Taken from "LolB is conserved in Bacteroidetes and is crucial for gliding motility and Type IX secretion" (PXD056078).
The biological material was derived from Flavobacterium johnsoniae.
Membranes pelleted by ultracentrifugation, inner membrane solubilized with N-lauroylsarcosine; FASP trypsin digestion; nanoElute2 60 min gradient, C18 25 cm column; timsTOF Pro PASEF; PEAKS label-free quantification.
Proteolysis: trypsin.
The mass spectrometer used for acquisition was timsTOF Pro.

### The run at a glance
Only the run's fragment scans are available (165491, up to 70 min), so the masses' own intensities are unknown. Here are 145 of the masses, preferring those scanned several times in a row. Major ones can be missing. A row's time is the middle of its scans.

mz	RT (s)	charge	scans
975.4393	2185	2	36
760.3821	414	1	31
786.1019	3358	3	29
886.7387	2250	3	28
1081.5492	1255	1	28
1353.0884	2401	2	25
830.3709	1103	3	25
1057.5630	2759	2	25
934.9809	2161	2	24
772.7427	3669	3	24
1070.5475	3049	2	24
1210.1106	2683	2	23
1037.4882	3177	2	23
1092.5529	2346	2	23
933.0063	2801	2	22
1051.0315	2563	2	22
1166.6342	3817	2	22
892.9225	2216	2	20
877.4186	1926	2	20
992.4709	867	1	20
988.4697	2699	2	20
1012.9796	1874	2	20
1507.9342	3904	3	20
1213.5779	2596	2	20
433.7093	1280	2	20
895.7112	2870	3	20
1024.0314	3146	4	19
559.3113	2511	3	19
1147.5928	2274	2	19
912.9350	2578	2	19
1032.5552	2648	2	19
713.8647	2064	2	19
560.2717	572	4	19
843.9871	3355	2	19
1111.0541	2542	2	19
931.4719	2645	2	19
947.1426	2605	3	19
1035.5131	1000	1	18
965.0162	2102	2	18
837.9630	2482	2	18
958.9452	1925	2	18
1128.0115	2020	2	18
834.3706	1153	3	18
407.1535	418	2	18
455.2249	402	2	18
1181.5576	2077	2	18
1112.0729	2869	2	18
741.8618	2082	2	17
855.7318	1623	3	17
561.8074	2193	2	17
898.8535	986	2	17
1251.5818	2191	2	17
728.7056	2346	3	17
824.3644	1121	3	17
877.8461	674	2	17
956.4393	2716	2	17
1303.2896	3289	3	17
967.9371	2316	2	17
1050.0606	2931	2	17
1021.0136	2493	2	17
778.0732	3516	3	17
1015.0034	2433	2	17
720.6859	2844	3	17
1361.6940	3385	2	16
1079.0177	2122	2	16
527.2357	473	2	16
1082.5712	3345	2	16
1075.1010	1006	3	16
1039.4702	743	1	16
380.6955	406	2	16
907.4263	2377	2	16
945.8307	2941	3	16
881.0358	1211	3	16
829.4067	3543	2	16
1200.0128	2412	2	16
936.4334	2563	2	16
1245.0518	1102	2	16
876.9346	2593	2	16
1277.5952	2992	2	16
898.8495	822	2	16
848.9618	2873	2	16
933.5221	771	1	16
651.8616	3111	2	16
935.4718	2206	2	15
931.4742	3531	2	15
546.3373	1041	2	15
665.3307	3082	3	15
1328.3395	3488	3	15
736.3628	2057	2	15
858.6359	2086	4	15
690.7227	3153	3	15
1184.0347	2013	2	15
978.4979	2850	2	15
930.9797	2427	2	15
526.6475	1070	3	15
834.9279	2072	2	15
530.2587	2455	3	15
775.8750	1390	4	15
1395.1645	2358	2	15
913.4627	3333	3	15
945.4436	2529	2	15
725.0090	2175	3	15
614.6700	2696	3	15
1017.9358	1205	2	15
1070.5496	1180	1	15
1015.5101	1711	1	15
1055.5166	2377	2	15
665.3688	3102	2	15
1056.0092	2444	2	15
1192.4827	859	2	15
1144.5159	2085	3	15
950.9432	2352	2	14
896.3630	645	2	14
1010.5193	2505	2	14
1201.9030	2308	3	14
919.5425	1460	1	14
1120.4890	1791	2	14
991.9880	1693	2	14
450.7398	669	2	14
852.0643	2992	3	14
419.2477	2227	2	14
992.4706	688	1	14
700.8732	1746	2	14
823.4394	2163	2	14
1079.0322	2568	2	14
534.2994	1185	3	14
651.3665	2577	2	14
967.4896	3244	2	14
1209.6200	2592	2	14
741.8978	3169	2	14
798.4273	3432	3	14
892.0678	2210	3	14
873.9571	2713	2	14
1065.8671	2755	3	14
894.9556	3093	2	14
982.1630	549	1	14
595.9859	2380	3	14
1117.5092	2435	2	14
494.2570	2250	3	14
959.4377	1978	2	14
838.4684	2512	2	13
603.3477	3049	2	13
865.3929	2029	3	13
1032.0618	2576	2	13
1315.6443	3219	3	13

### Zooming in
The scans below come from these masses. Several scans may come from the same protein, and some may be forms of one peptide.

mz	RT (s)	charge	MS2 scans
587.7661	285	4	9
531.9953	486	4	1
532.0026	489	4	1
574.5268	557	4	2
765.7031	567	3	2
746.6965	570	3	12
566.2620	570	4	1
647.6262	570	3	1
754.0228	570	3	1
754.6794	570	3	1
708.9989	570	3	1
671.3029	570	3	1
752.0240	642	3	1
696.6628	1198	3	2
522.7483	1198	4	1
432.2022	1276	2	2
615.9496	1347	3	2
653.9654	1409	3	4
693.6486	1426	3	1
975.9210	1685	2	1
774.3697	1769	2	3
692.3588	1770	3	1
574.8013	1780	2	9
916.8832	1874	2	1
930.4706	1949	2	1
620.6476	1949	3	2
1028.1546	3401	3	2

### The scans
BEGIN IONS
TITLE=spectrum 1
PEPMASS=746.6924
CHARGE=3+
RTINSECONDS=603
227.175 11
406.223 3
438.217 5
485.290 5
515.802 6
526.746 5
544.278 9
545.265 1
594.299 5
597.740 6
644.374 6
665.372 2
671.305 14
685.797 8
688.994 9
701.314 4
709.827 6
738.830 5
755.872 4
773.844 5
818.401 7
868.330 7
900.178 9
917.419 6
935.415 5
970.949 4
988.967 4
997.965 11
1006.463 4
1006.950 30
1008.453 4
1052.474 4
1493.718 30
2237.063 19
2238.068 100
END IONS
Fragment matches: 227.175 is b2, 526.746 is y10++, 671.305 is y21+++, 701.314 is y14-NH3++, 709.827 is y14++, 773.844 is y16++, 935.415 is y19++, 970.949 is y20++, 1006.463 is y21++, 1052.474 is y10, 2238.068 is p
Proposed peptide: ILAADAHGAHGTAHGESAEASHK, 90%

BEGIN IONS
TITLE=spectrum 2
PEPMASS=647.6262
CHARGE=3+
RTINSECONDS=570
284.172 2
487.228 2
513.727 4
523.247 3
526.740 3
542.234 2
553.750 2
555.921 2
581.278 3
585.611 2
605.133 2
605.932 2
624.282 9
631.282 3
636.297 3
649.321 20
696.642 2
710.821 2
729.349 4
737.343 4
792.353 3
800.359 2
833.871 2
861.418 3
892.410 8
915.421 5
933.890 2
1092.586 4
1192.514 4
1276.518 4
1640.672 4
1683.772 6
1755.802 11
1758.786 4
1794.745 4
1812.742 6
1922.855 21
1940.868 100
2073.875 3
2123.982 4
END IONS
Fragment matches: 284.172 is y2, 513.727 is b11++, 526.740 is y10++, 542.234 is b12++, 553.750 is y11-NH3++, 729.349 is y7, 833.871 is y17-NH3++, 915.421 is y9, 1683.772 is y17, 1794.745 is b19
Proposed peptide: ADAHGAHGTAHGESAEASHK, 90%

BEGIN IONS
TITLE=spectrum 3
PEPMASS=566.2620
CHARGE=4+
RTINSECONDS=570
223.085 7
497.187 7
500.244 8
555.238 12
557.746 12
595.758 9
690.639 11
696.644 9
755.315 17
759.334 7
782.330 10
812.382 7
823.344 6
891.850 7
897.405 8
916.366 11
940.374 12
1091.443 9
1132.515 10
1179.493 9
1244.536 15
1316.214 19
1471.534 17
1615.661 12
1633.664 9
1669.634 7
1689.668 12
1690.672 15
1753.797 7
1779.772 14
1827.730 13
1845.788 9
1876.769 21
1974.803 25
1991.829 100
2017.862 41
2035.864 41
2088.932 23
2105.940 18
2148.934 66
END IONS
Fragment matches: -
Proposed peptide: no reliable match

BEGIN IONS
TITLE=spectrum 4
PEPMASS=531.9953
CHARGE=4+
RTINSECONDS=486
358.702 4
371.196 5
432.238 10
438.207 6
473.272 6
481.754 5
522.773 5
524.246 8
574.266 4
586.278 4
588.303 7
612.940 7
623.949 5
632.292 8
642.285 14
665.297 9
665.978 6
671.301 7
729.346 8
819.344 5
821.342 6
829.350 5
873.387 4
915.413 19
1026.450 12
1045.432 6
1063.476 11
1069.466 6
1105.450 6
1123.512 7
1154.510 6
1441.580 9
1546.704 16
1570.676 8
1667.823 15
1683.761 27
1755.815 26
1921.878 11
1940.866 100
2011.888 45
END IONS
Fragment matches: 371.196 is b4, 623.949 is y19+++, 632.292 is y13-H2O++, 671.301 is y21+++, 729.346 is y7, 915.413 is y9, 1123.512 is y11, 1546.704 is y16, 1683.761 is b18, 1940.866 is y20, 2011.888 is y21
Proposed peptide: LAADAHGAHGTAHGESAEASHK, 85%

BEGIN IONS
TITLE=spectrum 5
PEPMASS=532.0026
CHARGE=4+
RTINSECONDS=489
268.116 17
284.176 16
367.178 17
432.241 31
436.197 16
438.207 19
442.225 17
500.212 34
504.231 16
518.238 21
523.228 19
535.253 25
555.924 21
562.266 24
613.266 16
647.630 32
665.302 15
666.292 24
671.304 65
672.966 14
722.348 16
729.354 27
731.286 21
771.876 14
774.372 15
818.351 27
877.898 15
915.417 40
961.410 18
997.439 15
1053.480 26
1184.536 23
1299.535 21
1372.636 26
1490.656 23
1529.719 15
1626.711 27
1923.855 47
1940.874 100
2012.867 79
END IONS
Same precursor as scan 4 and at about the same time. The peaks in common include scan 4's y7, y9, y20 and y21+++.
Fragment matches: 284.176 is y2, 442.225 is b5, 518.238 is y10-NH3++, 562.266 is y11++, 647.630 is y20+++, 671.304 is y21+++, 729.354 is y7, 877.898 is b19++, 915.417 is y9, 997.439 is y21-H2O++, 1923.855 is y20-NH3, 1940.874 is y20
Proposed peptide: LAADAHGAHGTAHGESAEASHK, 90%

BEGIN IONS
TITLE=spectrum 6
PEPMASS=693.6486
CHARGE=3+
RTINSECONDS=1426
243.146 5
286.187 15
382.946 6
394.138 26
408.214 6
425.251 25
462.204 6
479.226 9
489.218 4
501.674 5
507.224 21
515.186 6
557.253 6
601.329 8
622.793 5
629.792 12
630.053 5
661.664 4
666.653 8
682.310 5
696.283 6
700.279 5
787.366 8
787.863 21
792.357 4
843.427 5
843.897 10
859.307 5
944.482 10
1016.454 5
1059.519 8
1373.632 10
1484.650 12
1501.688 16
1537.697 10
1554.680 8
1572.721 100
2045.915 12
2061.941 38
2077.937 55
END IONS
Fragment matches: 243.146 is b2, 394.138 is b3, 479.226 is a4, 489.218 is b4-H2O, 507.224 is b4, 601.329 is y4, 629.792 is y10++, 944.482 is y7, 1373.632 is y11, 1484.650 is y12-NH3, 1501.688 is y12, 1554.680 is y13-H2O, 1572.721 is y13
Proposed peptide: KNC(+47.98)LAQDEANDDLYYKK, 70%

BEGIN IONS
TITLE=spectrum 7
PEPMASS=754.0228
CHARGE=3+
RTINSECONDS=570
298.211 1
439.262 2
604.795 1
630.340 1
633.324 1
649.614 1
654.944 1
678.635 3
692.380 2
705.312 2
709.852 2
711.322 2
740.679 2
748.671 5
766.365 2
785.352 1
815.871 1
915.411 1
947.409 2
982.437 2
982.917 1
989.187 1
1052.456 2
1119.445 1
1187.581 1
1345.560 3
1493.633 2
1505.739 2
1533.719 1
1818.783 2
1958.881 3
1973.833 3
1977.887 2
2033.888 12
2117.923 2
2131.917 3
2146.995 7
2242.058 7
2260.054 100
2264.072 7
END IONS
Fragment matches: 298.211 is b3, 604.795 is b13++, 678.635 is y21+++, 766.365 is b16++, 915.411 is y9, 1052.456 is y10, 1818.783 is b19, 1958.881 is b21-H2O, 2033.888 is y21, 2146.995 is y22, 2260.054 is p
Proposed peptide: ILAADAHGAHGTAHGESAEASHK and a sodium ion in place of a proton (+21.982 Da), position not fixed by the fragments, 40%

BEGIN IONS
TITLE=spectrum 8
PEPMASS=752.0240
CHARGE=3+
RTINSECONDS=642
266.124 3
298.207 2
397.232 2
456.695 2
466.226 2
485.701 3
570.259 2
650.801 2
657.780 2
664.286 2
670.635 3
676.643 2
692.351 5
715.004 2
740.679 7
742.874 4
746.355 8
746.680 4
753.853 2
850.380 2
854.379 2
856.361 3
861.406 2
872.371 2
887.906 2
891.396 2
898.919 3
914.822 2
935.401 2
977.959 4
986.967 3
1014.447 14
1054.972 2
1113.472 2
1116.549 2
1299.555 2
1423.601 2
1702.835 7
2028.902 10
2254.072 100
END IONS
Fragment matches: 298.207 is b3, 570.259 is y11++, 746.355 is p-NH3+++, 850.380 is y17++, 898.919 is b19++, 977.959 is b21++, 1014.447 is y21++, 2254.072 is p
Proposed peptide: ILAADAHGAHGTAHGESAEASH(+15.99)K, 25%

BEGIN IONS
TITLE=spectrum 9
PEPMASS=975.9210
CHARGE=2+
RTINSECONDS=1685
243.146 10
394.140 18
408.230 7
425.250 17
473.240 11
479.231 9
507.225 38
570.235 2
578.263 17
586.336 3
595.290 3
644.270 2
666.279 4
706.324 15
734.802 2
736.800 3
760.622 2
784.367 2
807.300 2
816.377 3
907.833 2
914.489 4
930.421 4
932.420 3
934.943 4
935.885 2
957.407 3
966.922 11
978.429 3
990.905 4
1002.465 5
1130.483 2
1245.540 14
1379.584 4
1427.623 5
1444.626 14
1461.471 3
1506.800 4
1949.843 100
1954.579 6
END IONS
Fragment matches: 243.146 is b2, 394.140 is b3, 473.240 is y3, 479.231 is a4, 507.225 is b4, 578.263 is b5, 706.324 is b6, 816.377 is y6, 930.421 is y7, 966.922 is p-H2O++, 1245.540 is y10, 1444.626 is y12
Proposed peptide: KNC(+47.98)LAQDEANDDLYYK, 80%

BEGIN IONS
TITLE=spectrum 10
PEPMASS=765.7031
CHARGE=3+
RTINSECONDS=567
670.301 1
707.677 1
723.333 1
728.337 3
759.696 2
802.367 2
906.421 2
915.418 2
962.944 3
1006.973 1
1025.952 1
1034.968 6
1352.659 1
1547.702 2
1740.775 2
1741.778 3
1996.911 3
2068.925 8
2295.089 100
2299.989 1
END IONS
Fragment matches: 759.696 is p-H2O+++, 802.367 is y16++, 906.421 is y18++, 915.418 is y9, 962.944 is b20++, 1025.952 is y21-H2O++, 1034.968 is y21++, 1740.775 is y17, 1741.778 is y17 isotope, 2068.925 is y21, 2295.089 is p
Proposed peptide: ILAADAHGAHGTAH(+57.02)GESAEASHK, 15%; ILAADAHGAH(+57.02)GTAHGESAEASHK, 15%

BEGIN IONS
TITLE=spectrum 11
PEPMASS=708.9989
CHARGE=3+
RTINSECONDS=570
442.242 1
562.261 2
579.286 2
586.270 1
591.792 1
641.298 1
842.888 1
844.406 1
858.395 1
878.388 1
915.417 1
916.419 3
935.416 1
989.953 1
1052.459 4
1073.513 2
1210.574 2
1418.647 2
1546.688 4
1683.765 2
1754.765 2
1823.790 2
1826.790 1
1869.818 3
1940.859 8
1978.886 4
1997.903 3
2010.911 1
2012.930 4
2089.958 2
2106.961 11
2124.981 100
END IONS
The same neutral mass as scan 5, in a different charge state. Recurring here: scan 5's y9, y11++ and y20.
Fragment matches: 442.242 is y4, 562.261 is y11++, 579.286 is b6, 641.298 is y13++, 844.406 is b9, 858.395 is y8, 915.417 is y9, 935.416 is y19++, 989.953 is b21++, 1052.459 is y10, 1073.513 is b12, 1210.574 is b13, 1418.647 is y14, 1546.688 is y16, 1683.765 is b18, 1754.765 is b19, 1823.790 is b20-H2O, 1869.818 is y19, 1940.859 is y20, 1978.886 is b21, 2124.981 is p
Proposed peptide: LAADAHGAHGTAHGESAEASHK, 99%

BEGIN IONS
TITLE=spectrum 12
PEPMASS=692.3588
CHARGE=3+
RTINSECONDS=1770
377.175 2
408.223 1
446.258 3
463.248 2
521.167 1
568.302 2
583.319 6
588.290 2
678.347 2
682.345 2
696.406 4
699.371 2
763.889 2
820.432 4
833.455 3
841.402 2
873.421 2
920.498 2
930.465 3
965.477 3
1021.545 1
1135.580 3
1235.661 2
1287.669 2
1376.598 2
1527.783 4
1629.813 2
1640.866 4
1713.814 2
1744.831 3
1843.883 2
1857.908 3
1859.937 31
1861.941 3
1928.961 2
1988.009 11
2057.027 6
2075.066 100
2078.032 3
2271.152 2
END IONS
Fragment matches: 408.223 is y7-H2O++, 446.258 is y4, 568.302 is y10++, 583.319 is y5, 678.347 is b6, 696.406 is y6, 699.371 is y12++, 763.889 is y13++, 820.432 is y14++, 833.455 is y7, 841.402 is b7, 920.498 is y8, 930.465 is y16++, 1021.545 is y9, 1135.580 is y10, 1629.813 is b14, 1744.831 is b15, 1857.908 is b16, 1859.937 is y16, 1928.961 is b17, 1988.009 is y17, 2075.066 is p
Proposed peptide: SKGYLEYVNTSHIHDLAK, 99%

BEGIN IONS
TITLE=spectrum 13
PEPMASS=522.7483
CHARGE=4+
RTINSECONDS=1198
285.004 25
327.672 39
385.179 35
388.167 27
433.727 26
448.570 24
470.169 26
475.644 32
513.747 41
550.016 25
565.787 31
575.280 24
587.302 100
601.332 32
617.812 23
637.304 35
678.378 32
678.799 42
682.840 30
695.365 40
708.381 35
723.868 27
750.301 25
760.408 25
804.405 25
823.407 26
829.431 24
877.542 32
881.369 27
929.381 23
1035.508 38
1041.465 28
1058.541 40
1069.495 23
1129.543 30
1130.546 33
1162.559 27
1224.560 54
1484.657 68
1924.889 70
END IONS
Fragment matches: 388.167 is int NC(+57.02)L, 587.302 is b5, 601.332 is y4, 678.799 is y11-NH3++, 829.431 is y6, 1129.543 is y9, 1130.546 is y9 isotope, 1484.657 is y12-NH3
Proposed peptide: KNC(+57.02)LAQDEANDDLYYKK, 90%

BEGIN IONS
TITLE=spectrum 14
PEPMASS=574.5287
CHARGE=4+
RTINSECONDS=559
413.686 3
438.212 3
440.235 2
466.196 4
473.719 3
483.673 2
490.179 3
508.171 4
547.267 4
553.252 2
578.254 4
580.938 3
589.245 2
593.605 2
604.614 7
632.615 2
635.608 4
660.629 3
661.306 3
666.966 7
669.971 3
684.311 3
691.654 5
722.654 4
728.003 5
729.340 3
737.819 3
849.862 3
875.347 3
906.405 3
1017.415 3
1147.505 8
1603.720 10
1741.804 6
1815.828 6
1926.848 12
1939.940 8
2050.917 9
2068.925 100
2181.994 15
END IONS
Fragment matches: 580.938 is y17+++, 604.614 is y18+++, 728.003 is y22+++, 729.340 is y7, 906.405 is y18++, 1603.720 is y16, 1926.848 is y19, 2050.917 is y21-H2O, 2068.925 is y21, 2181.994 is y22
Proposed peptide: ILAADAHGAHGTAH(+57.02)GESAEASHK, 15%; ILAADAHGAH(+57.02)GTAHGESAEASHK, 15%

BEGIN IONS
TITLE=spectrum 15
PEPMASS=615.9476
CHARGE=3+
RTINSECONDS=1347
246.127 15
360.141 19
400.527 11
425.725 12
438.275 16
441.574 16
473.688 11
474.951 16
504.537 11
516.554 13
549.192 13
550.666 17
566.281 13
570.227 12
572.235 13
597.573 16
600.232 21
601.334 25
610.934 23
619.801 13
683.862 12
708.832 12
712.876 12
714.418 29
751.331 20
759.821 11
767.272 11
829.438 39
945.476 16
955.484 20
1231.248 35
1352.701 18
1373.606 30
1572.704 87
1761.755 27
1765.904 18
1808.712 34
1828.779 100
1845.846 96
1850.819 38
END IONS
Fragment matches: 246.127 is a2, 438.275 is y3, 570.227 is b5-H2O, 601.334 is y4, 714.418 is y5, 751.331 is y12++, 829.438 is y6, 1373.606 is y11, 1572.704 is y13
Proposed peptide: C(+57.02)LAQDEANDDLYYKK, 99%

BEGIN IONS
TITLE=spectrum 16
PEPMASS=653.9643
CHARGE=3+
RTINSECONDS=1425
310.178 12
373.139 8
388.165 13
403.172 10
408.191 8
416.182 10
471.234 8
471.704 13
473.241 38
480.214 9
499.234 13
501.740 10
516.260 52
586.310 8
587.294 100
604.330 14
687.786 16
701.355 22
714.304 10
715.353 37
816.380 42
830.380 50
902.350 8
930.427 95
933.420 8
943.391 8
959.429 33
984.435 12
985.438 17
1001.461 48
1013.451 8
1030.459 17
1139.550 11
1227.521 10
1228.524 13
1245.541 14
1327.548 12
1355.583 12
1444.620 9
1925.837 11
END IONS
Against scan 13, the neutral mass is about 128.09 Da lighter. Shared peaks include that scan's b5. Shifted by that mass: that scan's y4 to 473.241 (y3 here), y6 to 701.355 (y5 here), y9 to 1001.461 (y8 here).
Fragment matches: 310.178 is y2, 373.139 is int QDE, 388.165 is int NC(+57.02)L, 403.172 is b3, 471.704 is b8-NH3++, 473.241 is y3, 480.214 is b8++, 499.234 is b4-NH3, 516.260 is b4, 587.294 is b5, 687.786 is b12++, 701.355 is y5, 714.304 is y12-NH3++, 715.353 is b6, 816.380 is y6, 830.380 is b7, 930.427 is y7, 959.429 is b8, 984.435 is y8-NH3, 1001.461 is y8, 1013.451 is b9-NH3, 1030.459 is b9, 1227.521 is y10-H2O, 1228.524 is y10-NH3, 1245.541 is y10, 1355.583 is y11-H2O, 1444.620 is y12
Proposed peptide: KNC(+57.02)LAQDEANDDLYYK, 99%

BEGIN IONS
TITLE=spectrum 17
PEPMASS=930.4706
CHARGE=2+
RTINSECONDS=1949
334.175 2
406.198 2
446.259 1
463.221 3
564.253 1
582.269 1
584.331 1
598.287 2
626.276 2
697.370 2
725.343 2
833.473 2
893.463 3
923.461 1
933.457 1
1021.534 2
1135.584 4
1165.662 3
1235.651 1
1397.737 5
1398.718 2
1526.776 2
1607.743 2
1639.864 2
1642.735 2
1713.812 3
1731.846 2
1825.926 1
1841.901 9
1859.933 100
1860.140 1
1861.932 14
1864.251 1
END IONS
Compared with scan 12, this peptide measures about 215.13 Da lighter. Recurring here: scan 12's y4, y7, y9 and y10. Moved by the same mass: that scan's b6 to 463.221 (b4 here), b7 to 626.276 (b5 here), b17 to 1713.812 (b15 here).
Fragment matches: 334.175 is b3, 446.259 is y4, 463.221 is b4, 598.287 is a5, 626.276 is b5, 725.343 is b6, 833.473 is y7, 1021.534 is y9, 1135.584 is y10, 1397.737 is y12, 1526.776 is y13, 1639.864 is y14, 1713.812 is b15, 1859.933 is p
Proposed peptide: GYLEYVNTSHIHDLAK, 99%

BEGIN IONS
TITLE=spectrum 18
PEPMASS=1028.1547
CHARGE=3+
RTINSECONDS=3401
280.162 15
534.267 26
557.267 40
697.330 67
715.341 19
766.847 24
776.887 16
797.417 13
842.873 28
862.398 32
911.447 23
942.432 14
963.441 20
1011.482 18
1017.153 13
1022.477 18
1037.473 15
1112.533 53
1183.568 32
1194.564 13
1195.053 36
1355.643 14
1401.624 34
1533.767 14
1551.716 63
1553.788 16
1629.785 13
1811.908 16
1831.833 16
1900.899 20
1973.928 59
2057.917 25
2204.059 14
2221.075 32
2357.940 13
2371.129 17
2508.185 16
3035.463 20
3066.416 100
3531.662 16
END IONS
Fragment matches: -
Proposed peptide: unidentified

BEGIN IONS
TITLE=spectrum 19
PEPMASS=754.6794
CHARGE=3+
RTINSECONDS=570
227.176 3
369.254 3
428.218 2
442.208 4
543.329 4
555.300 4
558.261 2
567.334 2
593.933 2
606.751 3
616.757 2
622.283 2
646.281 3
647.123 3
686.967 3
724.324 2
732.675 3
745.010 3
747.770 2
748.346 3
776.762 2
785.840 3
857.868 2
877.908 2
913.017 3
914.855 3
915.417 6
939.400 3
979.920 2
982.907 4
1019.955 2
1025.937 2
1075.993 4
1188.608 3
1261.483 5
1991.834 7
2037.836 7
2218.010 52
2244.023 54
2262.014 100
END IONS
Fragment matches: 227.176 is b2, 369.254 is b4, 877.908 is y18++, 915.417 is y9, 982.907 is y20++
Proposed peptide: ILAADAHGAHGTAHGESAEASHK plus an aluminium ion in place of three protons (+23.958 Da), site not determined, 40%

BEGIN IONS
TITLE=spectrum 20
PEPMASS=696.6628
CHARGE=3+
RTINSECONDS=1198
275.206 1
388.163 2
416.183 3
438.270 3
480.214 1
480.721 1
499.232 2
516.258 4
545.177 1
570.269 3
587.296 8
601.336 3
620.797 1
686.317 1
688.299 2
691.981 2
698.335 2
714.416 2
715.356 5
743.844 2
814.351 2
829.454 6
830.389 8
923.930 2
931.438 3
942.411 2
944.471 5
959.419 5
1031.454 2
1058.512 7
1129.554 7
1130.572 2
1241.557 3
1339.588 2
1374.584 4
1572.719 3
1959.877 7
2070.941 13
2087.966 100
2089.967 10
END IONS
Same neutral mass as scan 13, in a different charge state and at about the same time. Shared peaks include that scan's b5, y4 and y9.
Fragment matches: 275.206 is y2, 388.163 is int NC(+57.02)L, 438.270 is y3, 480.214 is b8++, 499.232 is b4-NH3, 516.258 is b4, 570.269 is b5-NH3, 587.296 is b5, 601.336 is y4, 620.797 is y10-H2O++, 698.335 is b6-NH3, 714.416 is y5, 715.356 is b6, 829.454 is y6, 830.389 is b7, 942.411 is b8-NH3, 944.471 is y7, 959.419 is b8, 1058.512 is y8, 1129.554 is y9, 1241.557 is y10-NH3, 1572.719 is y13, 1959.877 is y16, 2087.966 is p
Proposed peptide: KNC(+57.02)LAQDEANDDLYYKK, 99%

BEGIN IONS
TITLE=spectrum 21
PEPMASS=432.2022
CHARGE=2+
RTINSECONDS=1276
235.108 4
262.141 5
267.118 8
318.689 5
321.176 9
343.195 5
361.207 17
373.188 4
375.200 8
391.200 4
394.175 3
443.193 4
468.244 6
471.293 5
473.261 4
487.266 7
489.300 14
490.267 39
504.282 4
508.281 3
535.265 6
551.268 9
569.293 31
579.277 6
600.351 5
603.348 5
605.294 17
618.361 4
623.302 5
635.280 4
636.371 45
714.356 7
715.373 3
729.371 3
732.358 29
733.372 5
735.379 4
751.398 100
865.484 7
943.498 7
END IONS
Fragment matches: 267.118 is a2, 321.176 is y3, 468.244 is y4, 569.293 is y5, 714.356 is y6-H2O, 732.358 is y6
Proposed peptide: MYTFSSK, 99%

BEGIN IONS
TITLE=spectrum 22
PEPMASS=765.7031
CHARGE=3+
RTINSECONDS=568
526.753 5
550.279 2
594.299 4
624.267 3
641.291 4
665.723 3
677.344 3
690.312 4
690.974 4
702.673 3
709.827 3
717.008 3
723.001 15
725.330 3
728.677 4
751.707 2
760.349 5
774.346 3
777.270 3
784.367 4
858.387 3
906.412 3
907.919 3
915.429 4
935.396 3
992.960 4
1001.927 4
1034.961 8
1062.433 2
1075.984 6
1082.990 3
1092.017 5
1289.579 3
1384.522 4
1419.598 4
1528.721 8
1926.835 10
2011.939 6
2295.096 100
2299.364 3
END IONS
Fragment matches: 641.291 is y13++, 690.312 is y21+++, 709.827 is y14++, 858.387 is y8, 906.412 is y18++, 915.429 is y9, 1034.961 is y21++, 1082.990 is y22-NH3++, 1926.835 is y19, 2011.939 is b21, 2295.096 is p
Proposed peptide: ILAADAH(+57.02)GAHGTAHGESAEASHK, 30%

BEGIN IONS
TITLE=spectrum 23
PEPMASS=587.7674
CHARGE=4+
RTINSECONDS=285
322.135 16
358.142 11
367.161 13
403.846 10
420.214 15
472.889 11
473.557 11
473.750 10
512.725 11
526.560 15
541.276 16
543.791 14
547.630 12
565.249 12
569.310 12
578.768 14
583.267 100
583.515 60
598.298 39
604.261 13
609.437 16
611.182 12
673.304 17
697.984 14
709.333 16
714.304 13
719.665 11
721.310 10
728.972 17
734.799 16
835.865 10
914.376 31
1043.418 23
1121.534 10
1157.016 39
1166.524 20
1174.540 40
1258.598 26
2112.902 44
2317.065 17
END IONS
Fragment matches: 322.135 is b6-H2O++, 472.889 is y13+++, 541.276 is y5, 583.267 is p-H2O++++, 583.515 is p-NH3++++, 598.298 is y6, 673.304 is y12++, 714.304 is b7-H2O, 835.865 is y16-NH3++, 914.376 is b9-H2O, 1121.534 is y10, 1258.598 is y11, 2112.902 is b20-H2O
Proposed peptide: EAGHHEAAEASHEEHKGGEHAK, 90%

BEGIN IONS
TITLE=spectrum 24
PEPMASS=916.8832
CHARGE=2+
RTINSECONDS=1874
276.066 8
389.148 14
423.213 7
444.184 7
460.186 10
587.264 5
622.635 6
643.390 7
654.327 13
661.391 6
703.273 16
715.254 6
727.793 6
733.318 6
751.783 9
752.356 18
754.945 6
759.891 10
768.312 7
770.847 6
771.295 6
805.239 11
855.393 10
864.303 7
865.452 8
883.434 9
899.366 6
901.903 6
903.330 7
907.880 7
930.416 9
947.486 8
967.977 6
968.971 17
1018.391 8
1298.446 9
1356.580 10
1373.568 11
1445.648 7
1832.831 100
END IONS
Compared with scan 16, the neutral mass is about 127.12 Da lighter. Shared peaks include scan 16's y7. Shifted by that mass: that scan's b4 to 389.148 (b3 here), b5 to 460.186 (b4 here), b7 to 703.273 (b6 here).
Fragment matches: 276.066 is b2, 389.148 is b3, 460.186 is b4, 703.273 is b6, 770.847 is y13-NH3++, 907.880 is p-H2O++, 930.416 is y7, 1356.580 is y11-NH3, 1373.568 is y11
Proposed peptide: N(+0.98)C(+57.02)LAQDEANDDLYYK, 75%

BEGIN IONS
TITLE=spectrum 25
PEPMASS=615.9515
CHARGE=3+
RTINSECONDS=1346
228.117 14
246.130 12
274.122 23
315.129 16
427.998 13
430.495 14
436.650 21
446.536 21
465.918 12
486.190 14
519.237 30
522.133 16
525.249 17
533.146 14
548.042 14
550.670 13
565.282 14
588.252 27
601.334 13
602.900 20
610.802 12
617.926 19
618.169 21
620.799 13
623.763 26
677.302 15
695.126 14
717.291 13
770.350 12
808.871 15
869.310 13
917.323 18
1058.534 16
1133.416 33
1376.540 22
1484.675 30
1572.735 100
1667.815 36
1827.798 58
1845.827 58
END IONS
Against scan 20, this peptide measures about 242.13 Da lighter. Recurring here: that scan's y4, y8 and y13. Moved by the same mass: scan 20's b4 to 274.122 (b2 here), b7 to 588.252 (b5 here), b8 to 717.291 (b6 here).
Fragment matches: 246.130 is a2, 274.122 is b2, 315.129 is int AQD, 565.282 is y9++, 588.252 is b5, 601.334 is y4, 620.799 is y10-H2O++, 717.291 is b6, 1058.534 is y8, 1484.675 is y12-NH3, 1572.735 is y13, 1667.815 is y14-H2O
Proposed peptide: C(+57.02)LAQDEANDDLYYKK, 65%

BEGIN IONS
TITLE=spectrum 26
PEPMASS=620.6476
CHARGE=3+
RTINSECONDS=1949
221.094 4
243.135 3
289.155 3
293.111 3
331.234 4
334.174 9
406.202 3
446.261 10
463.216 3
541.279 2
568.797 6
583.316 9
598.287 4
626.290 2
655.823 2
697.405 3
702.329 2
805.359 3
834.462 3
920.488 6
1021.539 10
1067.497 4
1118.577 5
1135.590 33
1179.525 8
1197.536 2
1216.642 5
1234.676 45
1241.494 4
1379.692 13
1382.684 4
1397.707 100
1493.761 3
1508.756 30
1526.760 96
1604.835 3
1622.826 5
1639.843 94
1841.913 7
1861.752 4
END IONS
Same neutral mass as scan 17, in a different charge state and at about the same time. The peaks in common include scan 17's b4, b5, y4, y9, y10, y12, y13 and y14.
Fragment matches: 221.094 is b2, 243.135 is int LE, 293.111 is int EY, 331.234 is y3, 334.174 is b3, 446.261 is y4, 463.216 is b4, 583.316 is y5, 598.287 is a5, 626.290 is b5, 920.488 is y8, 1021.539 is y9, 1118.577 is y10-NH3, 1135.590 is y10, 1216.642 is y11-H2O, 1234.676 is y11, 1379.692 is y12-H2O, 1397.707 is y12, 1508.756 is y13-H2O, 1526.760 is y13, 1622.826 is y14-NH3, 1639.843 is y14
Proposed peptide: GYLEYVNTSHIHDLAK, 99%

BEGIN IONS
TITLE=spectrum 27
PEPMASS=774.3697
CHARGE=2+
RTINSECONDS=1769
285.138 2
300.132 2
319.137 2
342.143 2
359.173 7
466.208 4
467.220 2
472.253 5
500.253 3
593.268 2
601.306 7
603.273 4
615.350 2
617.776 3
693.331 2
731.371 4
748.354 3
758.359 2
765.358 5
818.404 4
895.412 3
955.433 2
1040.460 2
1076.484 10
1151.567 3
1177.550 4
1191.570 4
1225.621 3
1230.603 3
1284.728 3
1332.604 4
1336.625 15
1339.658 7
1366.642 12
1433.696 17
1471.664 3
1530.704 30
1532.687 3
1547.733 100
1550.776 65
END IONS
Fragment matches: 319.137 is y2, 342.143 is b3-NH3, 359.173 is b3, 466.208 is y3, 472.253 is b4, 601.306 is b5, 603.273 is y4, 731.371 is y5, 765.358 is p-H2O++, 818.404 is y6, 1076.484 is y8, 1336.625 is y10, 1366.642 is b11, 1433.696 is y11, 1547.733 is p
Proposed peptide: NPFIEESKHFHY, 99%

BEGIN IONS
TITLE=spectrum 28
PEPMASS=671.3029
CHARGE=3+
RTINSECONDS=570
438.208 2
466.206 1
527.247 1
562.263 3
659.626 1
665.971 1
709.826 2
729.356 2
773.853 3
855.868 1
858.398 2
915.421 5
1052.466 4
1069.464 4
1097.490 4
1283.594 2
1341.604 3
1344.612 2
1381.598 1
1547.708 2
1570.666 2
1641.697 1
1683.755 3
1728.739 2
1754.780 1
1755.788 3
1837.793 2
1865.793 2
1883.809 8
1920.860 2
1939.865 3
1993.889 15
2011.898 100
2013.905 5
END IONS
Against scan 2, the neutral mass is about 71.03 Da heavier. Recurring here: that scan's y7, y9 and y17. Moved by the same mass, divided by the ion's charge: that scan's b19 to 1865.793 (b20 here), y10++ to 562.263 (y11++ here).
Fragment matches: 438.208 is a5, 466.206 is b5, 562.263 is y11++, 709.826 is y14++, 729.356 is y7, 773.853 is y16++, 855.868 is b19-H2O++, 858.398 is y8, 915.421 is y9, 1052.466 is y10, 1097.490 is b12, 1570.666 is b17, 1641.697 is b18, 1683.755 is y17, 1728.739 is b19, 1754.780 is y18, 1837.793 is a20, 1865.793 is b20, 2011.898 is p
Proposed peptide: AADAHGAHGTAHGESAEASHK, 99%

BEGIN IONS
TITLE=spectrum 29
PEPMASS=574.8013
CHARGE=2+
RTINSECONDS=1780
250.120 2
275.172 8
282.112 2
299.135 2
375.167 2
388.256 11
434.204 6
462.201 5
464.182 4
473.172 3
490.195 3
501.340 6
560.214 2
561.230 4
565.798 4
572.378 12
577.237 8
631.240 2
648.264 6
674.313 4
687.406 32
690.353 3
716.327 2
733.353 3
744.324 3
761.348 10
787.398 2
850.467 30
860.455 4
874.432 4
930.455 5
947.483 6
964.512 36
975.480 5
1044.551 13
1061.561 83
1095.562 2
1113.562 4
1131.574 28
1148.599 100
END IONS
Fragment matches: 275.172 is y3, 282.112 is b3-NH3, 299.135 is b3, 375.167 is int PNY, 388.256 is y4, 434.204 is a4, 462.201 is b4, 464.182 is int NYDA, 490.195 is int PNYD, 501.340 is y5, 561.230 is int PNYDA, 565.798 is p-H2O++, 572.378 is y6, 631.240 is b6-NH3, 648.264 is b6, 674.313 is int PNYDAI, 687.406 is y7, 733.353 is a7, 744.324 is b7-NH3, 761.348 is b7, 850.467 is y8, 874.432 is b8, 947.483 is y9-NH3, 964.512 is y9, 1061.561 is y10, 1148.599 is p
Proposed peptide: SPNYDAIIAGK, 99%

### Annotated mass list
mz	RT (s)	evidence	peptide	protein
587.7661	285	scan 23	EAGHHEAAEASHEEHKGGEHAK	Quinol:cytochrome c oxidoreductase quinone-binding subunit 2 (A0A1M6RC66)
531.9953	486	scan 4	LAADAHGAHGTAHGESAEASHK	Quinol:cytochrome c oxidoreductase quinone-binding subunit 2 (A0A1M6RC66)
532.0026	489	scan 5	LAADAHGAHGTAHGESAEASHK	Quinol:cytochrome c oxidoreductase quinone-binding subunit 2 (A0A1M6RC66)
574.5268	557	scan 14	ILAADAHGAHGTAH(+57.02)GESAEASHK (only a guess)	Quinol:cytochrome c oxidoreductase quinone-binding subunit 2 (A0A1M6RC66), if the peptide is right
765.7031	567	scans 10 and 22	ILAADAH(+57.02)GAHGTAHGESAEASHK (only a guess)	Quinol:cytochrome c oxidoreductase quinone-binding subunit 2 (A0A1M6RC66), if the peptide is right
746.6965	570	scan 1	ILAADAHGAHGTAHGESAEASHK	Quinol:cytochrome c oxidoreductase quinone-binding subunit 2 (A0A1M6RC66)
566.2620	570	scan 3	unlabelled	-
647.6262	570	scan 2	ADAHGAHGTAHGESAEASHK	Quinol:cytochrome c oxidoreductase quinone-binding subunit 2 (A0A1M6RC66)
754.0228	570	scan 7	ILAADAHGAHGTAHGESAEASHK, carrying a sodium ion in place of a proton (+21.982 Da) at an undetermined site (only a guess)	Quinol:cytochrome c oxidoreductase quinone-binding subunit 2 (A0A1M6RC66), if the peptide is right
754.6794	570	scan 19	ILAADAHGAHGTAHGESAEASHK plus an aluminium ion in place of three protons (+23.958 Da), site not determined (only a guess)	Quinol:cytochrome c oxidoreductase quinone-binding subunit 2 (A0A1M6RC66), if the peptide is right
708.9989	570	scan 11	LAADAHGAHGTAHGESAEASHK	Quinol:cytochrome c oxidoreductase quinone-binding subunit 2 (A0A1M6RC66)
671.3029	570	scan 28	AADAHGAHGTAHGESAEASHK	Quinol:cytochrome c oxidoreductase quinone-binding subunit 2 (A0A1M6RC66)
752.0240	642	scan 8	ILAADAHGAHGTAHGESAEASH(+15.99)K (only a guess)	Quinol:cytochrome c oxidoreductase quinone-binding subunit 2 (A0A1M6RC66), if the peptide is right
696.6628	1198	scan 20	KNC(+57.02)LAQDEANDDLYYKK	Quinol:cytochrome c oxidoreductase quinone-binding subunit 2 (A0A1M6RC66)
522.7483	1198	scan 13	KNC(+57.02)LAQDEANDDLYYKK	Quinol:cytochrome c oxidoreductase quinone-binding subunit 2 (A0A1M6RC66)
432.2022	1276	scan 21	MYTFSSK	Quinol:cytochrome c oxidoreductase quinone-binding subunit 2 (A0A1M6RC66)
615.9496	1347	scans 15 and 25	C(+57.02)LAQDEANDDLYYKK	Quinol:cytochrome c oxidoreductase quinone-binding subunit 2 (A0A1M6RC66)
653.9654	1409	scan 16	KNC(+57.02)LAQDEANDDLYYK	Quinol:cytochrome c oxidoreductase quinone-binding subunit 2 (A0A1M6RC66)
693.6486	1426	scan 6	KNC(+47.98)LAQDEANDDLYYKK (uncertain)	Quinol:cytochrome c oxidoreductase quinone-binding subunit 2 (A0A1M6RC66), if the peptide is right
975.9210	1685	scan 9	KNC(+47.98)LAQDEANDDLYYK (uncertain)	Quinol:cytochrome c oxidoreductase quinone-binding subunit 2 (A0A1M6RC66), if the peptide is right
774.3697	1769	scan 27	NPFIEESKHFHY	Quinol:cytochrome c oxidoreductase quinone-binding subunit 2 (A0A1M6RC66)
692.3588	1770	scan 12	SKGYLEYVNTSHIHDLAK	Quinol:cytochrome c oxidoreductase quinone-binding subunit 2 (A0A1M6RC66)
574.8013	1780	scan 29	SPNYDAIIAGK	Quinol:cytochrome c oxidoreductase quinone-binding subunit 2 (A0A1M6RC66)
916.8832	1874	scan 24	N(+0.98)C(+57.02)LAQDEANDDLYYK (uncertain)	Quinol:cytochrome c oxidoreductase quinone-binding subunit 2 (A0A1M6RC66), if the peptide is right
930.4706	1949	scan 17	GYLEYVNTSHIHDLAK	Quinol:cytochrome c oxidoreductase quinone-binding subunit 2 (A0A1M6RC66)
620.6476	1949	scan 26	GYLEYVNTSHIHDLAK	Quinol:cytochrome c oxidoreductase quinone-binding subunit 2 (A0A1M6RC66)
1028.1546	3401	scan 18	unlabelled	-

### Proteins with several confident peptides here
- Scans 1, 2, 4, 5, 11, 12, 13, 15, 16, 17, 20, 21, 23, 26, 27, 28 and 29: 13 peptides of Quinol:cytochrome c oxidoreductase quinone-binding subunit 2 (SAMN05444388_101276, A0A1M6RC66). These scans cover residues 1-7, 40-84, 187-197, 226-242, 303-320 and 453-464 of its 464 residues. Scans 6, 7, 8, 9, 10, 14, 19, 22, 24 and 25 may belong here too.